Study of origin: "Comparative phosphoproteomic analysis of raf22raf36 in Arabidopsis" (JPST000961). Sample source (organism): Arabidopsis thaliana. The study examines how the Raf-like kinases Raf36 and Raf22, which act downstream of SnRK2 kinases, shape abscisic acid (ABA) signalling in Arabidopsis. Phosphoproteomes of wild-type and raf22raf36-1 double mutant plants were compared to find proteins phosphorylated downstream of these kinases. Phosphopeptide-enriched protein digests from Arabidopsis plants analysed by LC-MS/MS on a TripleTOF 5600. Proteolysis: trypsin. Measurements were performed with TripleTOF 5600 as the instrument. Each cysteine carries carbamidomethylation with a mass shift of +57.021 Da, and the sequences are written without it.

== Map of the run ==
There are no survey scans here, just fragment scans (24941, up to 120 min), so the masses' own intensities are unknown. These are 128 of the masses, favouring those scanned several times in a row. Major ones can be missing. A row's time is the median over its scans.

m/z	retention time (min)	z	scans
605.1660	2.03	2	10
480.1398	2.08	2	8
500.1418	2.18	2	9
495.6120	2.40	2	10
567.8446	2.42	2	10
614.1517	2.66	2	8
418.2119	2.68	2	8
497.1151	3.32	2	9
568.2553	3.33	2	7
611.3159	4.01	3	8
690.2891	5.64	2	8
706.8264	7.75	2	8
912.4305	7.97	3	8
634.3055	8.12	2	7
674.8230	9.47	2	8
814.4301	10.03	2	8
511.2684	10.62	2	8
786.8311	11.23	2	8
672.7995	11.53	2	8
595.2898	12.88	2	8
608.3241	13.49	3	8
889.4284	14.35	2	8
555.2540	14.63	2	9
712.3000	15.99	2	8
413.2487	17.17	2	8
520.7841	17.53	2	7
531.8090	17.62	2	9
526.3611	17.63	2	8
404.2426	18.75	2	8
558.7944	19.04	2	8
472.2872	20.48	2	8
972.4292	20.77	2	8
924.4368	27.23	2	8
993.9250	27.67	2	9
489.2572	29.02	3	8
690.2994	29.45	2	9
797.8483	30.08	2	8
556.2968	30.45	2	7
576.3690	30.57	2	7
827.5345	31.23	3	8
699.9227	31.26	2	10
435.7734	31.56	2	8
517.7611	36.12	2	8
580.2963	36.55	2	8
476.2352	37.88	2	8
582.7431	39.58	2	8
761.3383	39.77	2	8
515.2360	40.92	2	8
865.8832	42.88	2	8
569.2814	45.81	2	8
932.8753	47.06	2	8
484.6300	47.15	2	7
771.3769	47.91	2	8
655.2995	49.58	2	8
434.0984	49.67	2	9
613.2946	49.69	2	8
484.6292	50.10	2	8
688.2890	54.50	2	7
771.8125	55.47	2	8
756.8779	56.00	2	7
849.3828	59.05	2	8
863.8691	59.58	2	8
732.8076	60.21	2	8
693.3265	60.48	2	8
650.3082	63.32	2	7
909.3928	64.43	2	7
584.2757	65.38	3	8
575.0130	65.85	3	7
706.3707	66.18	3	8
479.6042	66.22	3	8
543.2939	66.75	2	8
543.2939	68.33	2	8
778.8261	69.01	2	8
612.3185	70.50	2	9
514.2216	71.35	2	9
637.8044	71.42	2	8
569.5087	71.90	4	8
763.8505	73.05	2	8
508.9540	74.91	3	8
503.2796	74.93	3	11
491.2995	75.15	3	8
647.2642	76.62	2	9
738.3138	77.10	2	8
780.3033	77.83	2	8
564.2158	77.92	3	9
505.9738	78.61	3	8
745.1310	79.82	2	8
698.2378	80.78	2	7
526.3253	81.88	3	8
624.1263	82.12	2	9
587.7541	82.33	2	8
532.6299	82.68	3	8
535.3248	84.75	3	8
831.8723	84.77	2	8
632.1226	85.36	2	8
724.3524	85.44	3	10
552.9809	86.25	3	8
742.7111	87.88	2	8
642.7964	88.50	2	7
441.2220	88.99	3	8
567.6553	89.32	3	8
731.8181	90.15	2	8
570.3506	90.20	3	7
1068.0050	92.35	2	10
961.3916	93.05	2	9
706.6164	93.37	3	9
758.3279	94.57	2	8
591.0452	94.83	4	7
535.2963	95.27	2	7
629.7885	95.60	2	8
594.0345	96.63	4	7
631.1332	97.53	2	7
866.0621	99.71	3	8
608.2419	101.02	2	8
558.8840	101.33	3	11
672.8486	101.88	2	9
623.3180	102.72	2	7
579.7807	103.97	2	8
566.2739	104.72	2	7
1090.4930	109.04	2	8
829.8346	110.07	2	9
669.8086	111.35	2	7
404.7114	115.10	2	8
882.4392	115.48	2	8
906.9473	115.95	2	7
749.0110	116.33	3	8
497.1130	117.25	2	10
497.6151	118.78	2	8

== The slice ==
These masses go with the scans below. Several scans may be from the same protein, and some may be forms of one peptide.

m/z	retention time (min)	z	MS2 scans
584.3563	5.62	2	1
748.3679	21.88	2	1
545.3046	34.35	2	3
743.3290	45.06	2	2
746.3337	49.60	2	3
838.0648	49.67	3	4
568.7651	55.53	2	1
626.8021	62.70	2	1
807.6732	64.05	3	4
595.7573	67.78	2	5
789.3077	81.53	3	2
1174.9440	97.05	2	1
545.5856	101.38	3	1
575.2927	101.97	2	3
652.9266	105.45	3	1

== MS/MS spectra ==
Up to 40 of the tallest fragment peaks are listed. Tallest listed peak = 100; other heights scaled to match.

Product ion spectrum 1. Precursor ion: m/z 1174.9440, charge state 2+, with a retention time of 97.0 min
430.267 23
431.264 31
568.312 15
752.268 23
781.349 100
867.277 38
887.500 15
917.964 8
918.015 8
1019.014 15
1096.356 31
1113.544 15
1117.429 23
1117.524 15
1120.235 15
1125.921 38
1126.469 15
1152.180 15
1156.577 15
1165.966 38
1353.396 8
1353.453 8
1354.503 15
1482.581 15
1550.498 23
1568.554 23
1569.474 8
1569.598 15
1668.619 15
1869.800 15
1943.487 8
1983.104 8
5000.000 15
Ranking:
1. (pyro)-QDHSDDADGGDEQSQPSS(ph)PSVK (55%)
2. (pyro)-QDHSDDADGGDEQSQPS(ph)SPSVK (5%)
From: Uncharacterized protein AT4g11790 (At4g11790, Q9T0E6), if the peptide is right
Peak annotations (top candidate): 430.267 (y(4)+); 781.349 (y(7)+); 867.277 (b(8)+); 1096.356 (b(11)+); 1353.453 (b(13)+); 1568.554 (b(15)+)

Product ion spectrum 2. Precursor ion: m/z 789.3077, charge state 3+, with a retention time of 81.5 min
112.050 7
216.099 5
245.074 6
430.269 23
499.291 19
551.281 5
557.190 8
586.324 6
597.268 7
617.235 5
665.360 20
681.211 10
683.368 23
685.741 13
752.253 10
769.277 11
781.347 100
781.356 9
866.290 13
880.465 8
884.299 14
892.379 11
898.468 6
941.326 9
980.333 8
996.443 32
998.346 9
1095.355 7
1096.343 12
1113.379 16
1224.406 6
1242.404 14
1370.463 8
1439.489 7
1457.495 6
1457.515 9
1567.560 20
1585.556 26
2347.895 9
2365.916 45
Ranking:
1. QDHSDDADGGDEQSQPSS(ph)PSVK (98%)
From: Uncharacterized protein AT4g11790 (At4g11790, Q9T0E6)
Peak annotations: 216.099 (a(2)+); 430.269 (y(4)+); 499.291 (y(5)-H3PO4+); 557.190 (b(11)++); 586.324 (y(6)-H3PO4+); 597.268 (y(5)+); 681.211 (b(6)-NH3+); 683.368 (y(7)-H3PO4+); 685.741 (b(13)++); 752.253 (b(7)-NH3+); 769.277 (b(7)+); 781.347 (y(7)+); 866.290 (b(8)-H2O+); 884.299 (b(8)+); 892.379 (y(8)-NH3+); 898.468 (y(9)-H3PO4+); 941.326 (b(9)+); 980.333 (b(10)-H2O+); 996.443 (y(9)+); 998.346 (b(10)+); 1095.355 (b(11)-H2O+); 1096.343 (b(11)-NH3+); 1113.379 (b(11)+); 1224.406 (b(12)-H2O+); 1242.404 (b(12)+); 1370.463 (b(13)+); 1439.489 (b(14)-H2O+); 1457.495 (b(14)+); 1567.560 (b(15)-H2O+); 1585.556 (b(15)+); 2365.916 (precursor+)

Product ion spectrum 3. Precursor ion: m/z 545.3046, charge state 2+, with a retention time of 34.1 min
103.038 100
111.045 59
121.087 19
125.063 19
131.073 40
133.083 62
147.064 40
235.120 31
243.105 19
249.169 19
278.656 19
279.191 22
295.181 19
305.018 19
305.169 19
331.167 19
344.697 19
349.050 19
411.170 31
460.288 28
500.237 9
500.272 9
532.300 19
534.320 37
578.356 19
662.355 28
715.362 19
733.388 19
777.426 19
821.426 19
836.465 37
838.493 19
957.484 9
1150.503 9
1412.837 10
Ranking: no peptide assigned

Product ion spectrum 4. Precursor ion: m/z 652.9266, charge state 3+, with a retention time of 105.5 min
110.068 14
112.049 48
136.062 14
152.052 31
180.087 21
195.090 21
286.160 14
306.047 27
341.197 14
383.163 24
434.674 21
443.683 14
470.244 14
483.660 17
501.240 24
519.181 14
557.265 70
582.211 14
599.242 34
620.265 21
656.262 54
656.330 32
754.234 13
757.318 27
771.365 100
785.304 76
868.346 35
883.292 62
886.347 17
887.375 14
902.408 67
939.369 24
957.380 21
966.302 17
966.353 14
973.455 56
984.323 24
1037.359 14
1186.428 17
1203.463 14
Ranking:
1. REES(ph)DGETAMDVSEGHK (99%)
From: Pre-mRNA-processing protein 40A (PRP40A, B6EUA9)
Peak annotations: 110.068 (imm H); 195.090 (internal GH); 341.197 (y(3)+); 443.683 (b(8)-H3PO4++); 470.244 (y(4)+); 483.660 (b(8)-H2O++); 519.181 (b(9)-H2O++); 557.265 (y(5)+); 599.242 (b(5)-H3PO4+); 620.265 (precursor-H3PO4+++); 656.262 (b(6)-H3PO4+); 656.330 (y(6)+); 754.234 (b(6)+); 771.365 (y(7)+); 785.304 (b(7)-H3PO4+); 883.292 (b(7)+); 886.347 (b(8)-H3PO4+); 902.408 (y(8)+); 957.380 (b(9)-H3PO4+); 966.302 (b(8)-H2O+); 973.455 (y(9)+); 984.323 (b(8)+); 1037.359 (b(9)-H2O+); 1186.428 (b(10)+); 1203.463 (b(11)-H3PO4+)

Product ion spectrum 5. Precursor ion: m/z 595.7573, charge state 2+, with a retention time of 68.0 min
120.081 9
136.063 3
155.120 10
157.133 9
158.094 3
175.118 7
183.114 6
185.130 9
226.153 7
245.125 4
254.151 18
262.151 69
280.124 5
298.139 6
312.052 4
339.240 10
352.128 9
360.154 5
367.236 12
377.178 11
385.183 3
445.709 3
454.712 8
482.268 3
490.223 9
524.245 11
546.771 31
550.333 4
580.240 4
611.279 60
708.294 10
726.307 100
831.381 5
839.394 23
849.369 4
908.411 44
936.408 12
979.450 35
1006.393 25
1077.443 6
Ranking:
1. LAS(ph)IDSFDSR (99%)
From: 3-phosphoinositide-dependent protein kinase 2 (PDPK2, Q4V3C8) (or a close relative)
Peak annotations: 120.081 (imm F); 157.133 (a(2)+); 158.094 (y(1)-NH3+); 175.118 (y(1)+); 185.130 (b(2)+); 245.125 (y(2)-NH3+); 254.151 (b(3)-H3PO4+); 262.151 (y(2)+); 352.128 (b(3)+); 360.154 (y(3)-NH3+); 367.236 (b(4)-H3PO4+); 377.178 (y(3)+); 454.712 (y(8)-H3PO4++); 482.268 (b(5)-H3PO4+); 490.223 (y(9)-H3PO4++); 524.245 (y(4)+); 546.771 (precursor-H3PO4++); 580.240 (b(5)+); 611.279 (y(5)+); 708.294 (y(6)-H2O+); 726.307 (y(6)+); 831.381 (b(8)-H3PO4+); 839.394 (y(7)+); 908.411 (y(8)-H3PO4+); 979.450 (y(9)-H3PO4+); 1006.393 (y(8)+); 1077.443 (y(9)+)

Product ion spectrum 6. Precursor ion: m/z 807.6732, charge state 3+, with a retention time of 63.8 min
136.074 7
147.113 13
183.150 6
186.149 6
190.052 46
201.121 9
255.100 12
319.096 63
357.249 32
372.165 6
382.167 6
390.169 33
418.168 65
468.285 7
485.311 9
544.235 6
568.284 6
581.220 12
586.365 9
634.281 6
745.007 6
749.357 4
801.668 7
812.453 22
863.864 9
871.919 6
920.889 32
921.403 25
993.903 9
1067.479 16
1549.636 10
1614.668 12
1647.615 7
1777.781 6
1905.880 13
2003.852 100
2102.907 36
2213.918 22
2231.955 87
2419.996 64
Ranking:
1. (ac)-M(ox)EVYNDDTEMRS(ph)PETQPIK (95%)
From: Zinc finger BED domain-containing protein DAYSLEEPER (HAT, Q9M2N5)
Peak annotations: 136.074 (imm Y); 147.113 (y(1)+); 190.052 (b(1)+); 319.096 (b(2)+); 357.249 (y(3)+); 390.169 (a(3)+); 418.168 (b(3)+); 468.285 (y(4)-NH3+); 485.311 (y(4)+); 568.284 (y(9)++); 581.220 (b(4)+); 586.365 (y(5)+); 801.668 (precursor-H2O+++); 812.453 (y(7)+); 863.864 (y(14)++); 871.919 (y(15)-H3PO4++); 920.889 (y(15)++); 993.903 (y(16)-NH3++); 1067.479 (y(18)-H3PO4++); 1905.880 (y(16)-H3PO4+); 2003.852 (y(16)+); 2102.907 (y(17)+); 2213.918 (y(18)-H2O+); 2231.955 (y(18)+)

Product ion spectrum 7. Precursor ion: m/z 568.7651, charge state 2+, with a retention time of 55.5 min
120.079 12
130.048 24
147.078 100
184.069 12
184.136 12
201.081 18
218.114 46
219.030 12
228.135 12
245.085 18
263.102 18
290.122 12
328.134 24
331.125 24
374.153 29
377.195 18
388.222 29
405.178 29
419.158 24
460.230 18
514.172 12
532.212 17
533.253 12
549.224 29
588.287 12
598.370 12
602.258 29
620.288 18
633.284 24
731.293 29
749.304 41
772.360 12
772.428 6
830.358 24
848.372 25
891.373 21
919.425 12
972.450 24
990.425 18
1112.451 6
Ranking:
1. SQDFAAEVAAQ (99%)
From: Polyprotein of EF-Ts, chloroplastic (PETs, Q9SZD6)
Peak annotations: 120.079 (imm F); 130.048 (y(1)-NH3+); 147.078 (y(1)+); 218.114 (y(2)+); 263.102 (internal DF); 331.125 (b(3)+); 388.222 (y(4)+); 405.178 (internal DFAA); 532.212 (b(5)-NH3+); 549.224 (b(5)+); 602.258 (b(6)-H2O+); 731.293 (b(7)-H2O+); 749.304 (b(7)+); 830.358 (b(8)-H2O+); 848.372 (b(8)+); 919.425 (b(9)+); 972.450 (b(10)-H2O+)

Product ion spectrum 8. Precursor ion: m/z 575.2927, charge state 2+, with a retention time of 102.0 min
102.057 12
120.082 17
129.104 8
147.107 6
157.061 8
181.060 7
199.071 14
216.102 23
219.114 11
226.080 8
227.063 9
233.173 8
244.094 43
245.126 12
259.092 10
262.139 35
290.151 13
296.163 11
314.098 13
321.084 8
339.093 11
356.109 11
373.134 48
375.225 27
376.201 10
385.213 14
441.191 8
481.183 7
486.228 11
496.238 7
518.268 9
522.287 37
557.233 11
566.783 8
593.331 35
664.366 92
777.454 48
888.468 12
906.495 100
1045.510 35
Ranking:
1. NEEIAAFLDK (99%)
From: Polyprotein of EF-Ts, chloroplastic (PETs, Q9SZD6)
Peak annotations: 120.082 (imm F); 129.104 (y(1)-H2O+); 216.102 (a(2)+); 219.114 (internal AF); 226.080 (b(2)-H2O+); 227.063 (b(2)-NH3+); 244.094 (b(2)+); 259.092 (internal EE); 262.139 (y(2)+); 290.151 (internal AAF); 356.109 (b(3)-NH3+); 373.134 (b(3)+); 375.225 (y(3)+); 486.228 (b(4)+); 518.268 (y(9)++); 522.287 (y(4)+); 566.783 (precursor-NH3++); 593.331 (y(5)+); 664.366 (y(6)+); 777.454 (y(7)+); 888.468 (y(8)-H2O+); 906.495 (y(8)+)

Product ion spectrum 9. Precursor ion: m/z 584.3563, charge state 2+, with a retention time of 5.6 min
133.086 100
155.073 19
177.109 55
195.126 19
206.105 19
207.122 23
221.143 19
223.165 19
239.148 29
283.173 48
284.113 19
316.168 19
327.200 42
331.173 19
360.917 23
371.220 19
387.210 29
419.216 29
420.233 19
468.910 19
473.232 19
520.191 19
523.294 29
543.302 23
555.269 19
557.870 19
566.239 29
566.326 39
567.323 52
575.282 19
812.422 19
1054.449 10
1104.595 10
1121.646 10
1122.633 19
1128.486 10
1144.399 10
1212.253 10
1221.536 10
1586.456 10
Ranking: unassigned

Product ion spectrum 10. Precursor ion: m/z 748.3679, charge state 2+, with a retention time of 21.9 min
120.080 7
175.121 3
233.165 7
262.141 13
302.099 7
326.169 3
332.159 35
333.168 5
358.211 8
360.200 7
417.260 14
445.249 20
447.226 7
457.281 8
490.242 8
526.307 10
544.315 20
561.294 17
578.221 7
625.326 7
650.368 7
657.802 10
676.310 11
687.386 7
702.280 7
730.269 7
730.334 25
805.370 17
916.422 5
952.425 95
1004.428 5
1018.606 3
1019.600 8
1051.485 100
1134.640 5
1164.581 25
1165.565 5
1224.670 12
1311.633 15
Ranking:
1. SPFIVFEDADIDK (99%)
From: Aldehyde dehydrogenase family 2 member B4, mitochondrial (ALDH2B4, Q9SU63)
Peak annotations: 120.080 (imm F); 262.141 (y(2)+); 302.099 (internal DAD); 332.159 (b(3)+); 358.211 (internal PFI); 445.249 (b(4)+); 457.281 (internal PFIV); 490.242 (y(4)+); 526.307 (b(5)-H2O+); 544.315 (b(5)+); 561.294 (y(5)+); 676.310 (y(6)+); 805.370 (y(7)+); 952.425 (y(8)+); 1051.485 (y(9)+); 1164.581 (y(10)+); 1311.633 (y(11)+)

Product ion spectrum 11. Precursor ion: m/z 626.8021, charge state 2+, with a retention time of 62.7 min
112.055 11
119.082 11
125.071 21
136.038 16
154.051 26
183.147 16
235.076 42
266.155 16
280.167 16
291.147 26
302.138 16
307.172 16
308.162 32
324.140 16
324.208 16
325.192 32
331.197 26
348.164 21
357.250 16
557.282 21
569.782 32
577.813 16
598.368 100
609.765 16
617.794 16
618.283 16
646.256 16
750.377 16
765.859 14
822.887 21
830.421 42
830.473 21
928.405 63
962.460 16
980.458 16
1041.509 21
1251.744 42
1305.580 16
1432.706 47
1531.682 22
Ranking:
1. NPIYS(ph)PGSPIK (85%)
2. NPIY(ph)SPGSPIK (10%)
From: Trafficking protein particle complex subunit (At1g51160, A0A384KVJ5)
Peak annotations (top candidate): 307.172 (b(3)-H2O+); 308.162 (b(3)-NH3+); 325.192 (b(3)+); 357.250 (y(3)+); 557.282 (b(5)-H3PO4+); 569.782 (y(10)++); 577.813 (precursor-H3PO4++); 598.368 (y(6)+); 617.794 (precursor-H2O++); 618.283 (precursor-NH3++); 928.405 (y(8)+); 1041.509 (y(9)+)

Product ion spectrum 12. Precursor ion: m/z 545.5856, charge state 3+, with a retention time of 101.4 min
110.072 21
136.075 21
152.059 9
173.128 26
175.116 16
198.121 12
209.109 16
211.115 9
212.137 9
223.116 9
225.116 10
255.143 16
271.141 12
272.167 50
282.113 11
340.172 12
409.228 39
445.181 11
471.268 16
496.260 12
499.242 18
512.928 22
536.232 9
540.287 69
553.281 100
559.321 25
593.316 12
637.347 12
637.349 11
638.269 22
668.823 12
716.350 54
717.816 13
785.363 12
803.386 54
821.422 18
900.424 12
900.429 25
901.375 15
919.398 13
Ranking:
1. SLNRS(ph)PPSYGSHPR (99%)
From: RRM domain-containing protein (AXX17_At3g13400, A0A178VK17)
Peak annotations: 110.072 (imm H); 136.075 (imm Y); 173.128 (a(2)+); 175.116 (y(1)+); 255.143 (y(2)-NH3+); 272.167 (y(2)+); 409.228 (y(3)+); 445.181 (internal YGSH); 471.268 (b(4)+); 496.260 (y(4)+); 499.242 (y(9)++); 512.928 (precursor-H3PO4+++); 540.287 (b(5)-H3PO4+); 553.281 (y(5)+); 637.347 (b(6)-H3PO4+); 638.269 (b(5)+); 668.823 (y(12)-H3PO4++); 716.350 (y(6)+); 717.816 (y(12)++); 785.363 (y(7)-H2O+); 803.386 (y(7)+); 821.422 (b(8)-H3PO4+); 900.429 (y(8)+); 901.375 (b(8)-H2O+); 919.398 (b(8)+)

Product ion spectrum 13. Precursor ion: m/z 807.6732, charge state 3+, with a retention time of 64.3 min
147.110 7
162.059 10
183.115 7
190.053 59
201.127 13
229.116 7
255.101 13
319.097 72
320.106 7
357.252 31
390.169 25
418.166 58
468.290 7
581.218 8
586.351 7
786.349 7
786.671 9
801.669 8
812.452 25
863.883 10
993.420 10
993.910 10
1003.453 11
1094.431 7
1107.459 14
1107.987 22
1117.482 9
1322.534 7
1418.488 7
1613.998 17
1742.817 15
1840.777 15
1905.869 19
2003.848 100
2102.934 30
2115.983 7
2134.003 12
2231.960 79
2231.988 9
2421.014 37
The same precursor as scan 6. Shared peaks include scan 6's b(4)+, y(3)+, y(5)+, y(7)+, y(14)++, y(16)+, y(17)+ and y(18)+.
Ranking:
1. (ac)-M(ox)EVYNDDTEMRS(ph)PETQPIK (85%)
2. (ac)-M(ox)EVYNDDT(ph)EMRSPETQPIK (5%)
From: Zinc finger BED domain-containing protein DAYSLEEPER (HAT, Q9M2N5)
Peak annotations (top candidate): 162.059 (a(1)+); 190.053 (b(1)+); 319.097 (b(2)+); 357.252 (y(3)+); 390.169 (a(3)+); 418.166 (b(3)+); 468.290 (y(4)-NH3+); 581.218 (b(4)+); 586.351 (y(5)+); 801.669 (precursor-H2O+++); 812.452 (y(7)+); 863.883 (y(14)++); 993.420 (y(16)-H2O++); 993.910 (y(16)-NH3++); 1107.459 (y(18)-H2O++); 1107.987 (y(18)-NH3++); 1742.817 (y(15)-H3PO4+); 1840.777 (y(15)+); 1905.869 (y(16)-H3PO4+); 2003.848 (y(16)+); 2102.934 (y(17)+); 2134.003 (y(18)-H3PO4+); 2231.960 (y(18)+); 2421.014 (precursor+)

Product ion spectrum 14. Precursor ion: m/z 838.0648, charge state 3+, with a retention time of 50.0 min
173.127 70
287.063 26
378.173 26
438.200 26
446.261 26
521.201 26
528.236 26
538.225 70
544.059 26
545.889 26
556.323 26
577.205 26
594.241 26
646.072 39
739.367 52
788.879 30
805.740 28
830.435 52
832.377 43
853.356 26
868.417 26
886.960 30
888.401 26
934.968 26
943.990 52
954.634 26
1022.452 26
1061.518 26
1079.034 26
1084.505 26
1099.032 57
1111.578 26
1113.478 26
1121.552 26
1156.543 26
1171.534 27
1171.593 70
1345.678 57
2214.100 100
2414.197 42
Ranking:
1. TVGSS(ph)NNISVQSSPSHGYTPTIAK (65%)
2. TVGS(ph)SNNISVQSSPSHGYTPTIAK (25%)
From: hypothetical protein (AXX17_At3g04570, A0A384LLQ1)
Peak annotations (top candidate): 173.127 (a(2)+); 528.236 (b(6)-H3PO4+); 830.435 (y(16)++); 832.377 (precursor-NH3+++); 853.356 (b(8)+); 886.960 (y(17)++); 934.968 (y(18)-H2O++); 943.990 (y(18)++); 1079.034 (y(21)-H3PO4++); 1084.505 (y(20)++); 1099.032 (b(22)-H3PO4++); 1156.543 (y(22)++); 1171.593 (y(11)+); 1345.678 (y(13)+); 2214.100 (y(22)-H3PO4+)

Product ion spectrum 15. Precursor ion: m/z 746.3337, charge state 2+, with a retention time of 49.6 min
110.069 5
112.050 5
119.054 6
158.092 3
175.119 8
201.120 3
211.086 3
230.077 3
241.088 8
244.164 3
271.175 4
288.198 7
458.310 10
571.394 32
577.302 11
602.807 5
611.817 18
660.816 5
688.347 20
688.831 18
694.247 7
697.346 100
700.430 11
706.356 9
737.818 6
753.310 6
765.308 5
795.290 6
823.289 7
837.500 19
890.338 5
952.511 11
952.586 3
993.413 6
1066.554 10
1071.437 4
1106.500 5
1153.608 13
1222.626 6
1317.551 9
Ranking:
1. GNS(ph)SNDHELGILR (99%)
From: Respiratory burst oxidase homolog protein D (RBOHD, Q9FIJ0)
Peak annotations: 110.069 (imm H); 158.092 (y(1)-NH3+); 175.119 (y(1)+); 230.077 (internal ND); 271.175 (y(2)-NH3+); 288.198 (y(2)+); 458.310 (y(4)+); 571.394 (y(5)+); 577.302 (y(10)++); 611.817 (y(11)-H3PO4++); 694.247 (b(7)-H3PO4+); 697.346 (precursor-H3PO4++); 700.430 (y(6)+); 737.818 (precursor-NH3++); 823.289 (b(8)-H3PO4+); 837.500 (y(7)+); 952.511 (y(8)+); 993.413 (b(10)-H3PO4+); 1066.554 (y(9)+); 1106.500 (b(11)-H3PO4+); 1153.608 (y(10)+); 1222.626 (y(11)-H3PO4+); 1317.551 (b(12)+)

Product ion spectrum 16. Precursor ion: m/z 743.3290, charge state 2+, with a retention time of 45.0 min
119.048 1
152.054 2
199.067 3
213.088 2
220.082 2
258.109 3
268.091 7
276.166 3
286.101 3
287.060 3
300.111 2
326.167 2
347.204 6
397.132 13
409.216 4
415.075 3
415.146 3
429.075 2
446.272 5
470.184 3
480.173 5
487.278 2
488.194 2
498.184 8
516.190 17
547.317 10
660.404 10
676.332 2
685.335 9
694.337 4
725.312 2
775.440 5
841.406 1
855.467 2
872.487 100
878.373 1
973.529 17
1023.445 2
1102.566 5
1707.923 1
Ranking:
1. ASGS(ph)ETPDLTVATR isolated at M+1 (45%)
2. AS(ph)GSETPDLTVATR isolated at M+1 (45%)
From: Allene oxide synthase, chloroplastic (CYP74A, Q96242)
Peak annotations (top candidate): 213.088 (internal PD); 276.166 (y(2)+); 347.204 (y(3)+); 446.272 (y(4)+); 487.278 (y(9)++); 547.317 (y(5)+); 660.404 (y(6)+); 775.440 (y(7)+); 855.467 (y(8)-NH3+); 872.487 (y(8)+); 973.529 (y(9)+); 1102.566 (y(10)+)

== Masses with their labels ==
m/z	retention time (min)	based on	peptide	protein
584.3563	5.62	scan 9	unlabelled	-
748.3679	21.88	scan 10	SPFIVFEDADIDK	ALDH2B4
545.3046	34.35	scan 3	unlabelled	-
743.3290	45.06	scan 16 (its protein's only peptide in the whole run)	ASGS(ph)ETPDLTVATR isolated at M+1 (site uncertain)	CYP74A (rests on one peptide)
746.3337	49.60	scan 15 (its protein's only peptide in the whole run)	GNS(ph)SNDHELGILR	RBOHD (rests on one peptide)
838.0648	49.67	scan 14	TVGSS(ph)NNISVQSSPSHGYTPTIAK (site uncertain)	hypothetical protein (A0A384LLQ1)
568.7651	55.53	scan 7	SQDFAAEVAAQ	PETs
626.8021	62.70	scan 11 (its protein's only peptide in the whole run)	NPIYS(ph)PGSPIK (site uncertain)	Trafficking protein particle complex subunit (A0A384KVJ5) (rests on one peptide)
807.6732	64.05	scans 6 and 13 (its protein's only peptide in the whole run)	(ac)-M(ox)EVYNDDTEMRS(ph)PETQPIK	HAT (rests on one peptide)
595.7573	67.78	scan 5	LAS(ph)IDSFDSR	PDPK2 (or a close relative)
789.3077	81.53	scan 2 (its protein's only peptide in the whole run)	QDHSDDADGGDEQSQPSS(ph)PSVK	Uncharacterized protein AT4g11790 (Q9T0E6) (rests on one peptide)
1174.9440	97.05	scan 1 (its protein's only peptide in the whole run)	(pyro)-QDHSDDADGGDEQSQPSS(ph)PSVK (uncertain)	Uncharacterized protein AT4g11790 (Q9T0E6), if the peptide is right (rests on one peptide)
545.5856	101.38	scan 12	SLNRS(ph)PPSYGSHPR	RRM domain-containing protein (A0A178VK17)
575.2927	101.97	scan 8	NEEIAAFLDK	PETs
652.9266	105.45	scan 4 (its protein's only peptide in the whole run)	REES(ph)DGETAMDVSEGHK	PRP40A (rests on one peptide)

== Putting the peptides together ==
- Scans 7 and 8: 2 peptides of Polyprotein of EF-Ts, chloroplastic (PETs, Q9SZD6). These scans cover residues 348-357 and 719-729 of its 953 residues.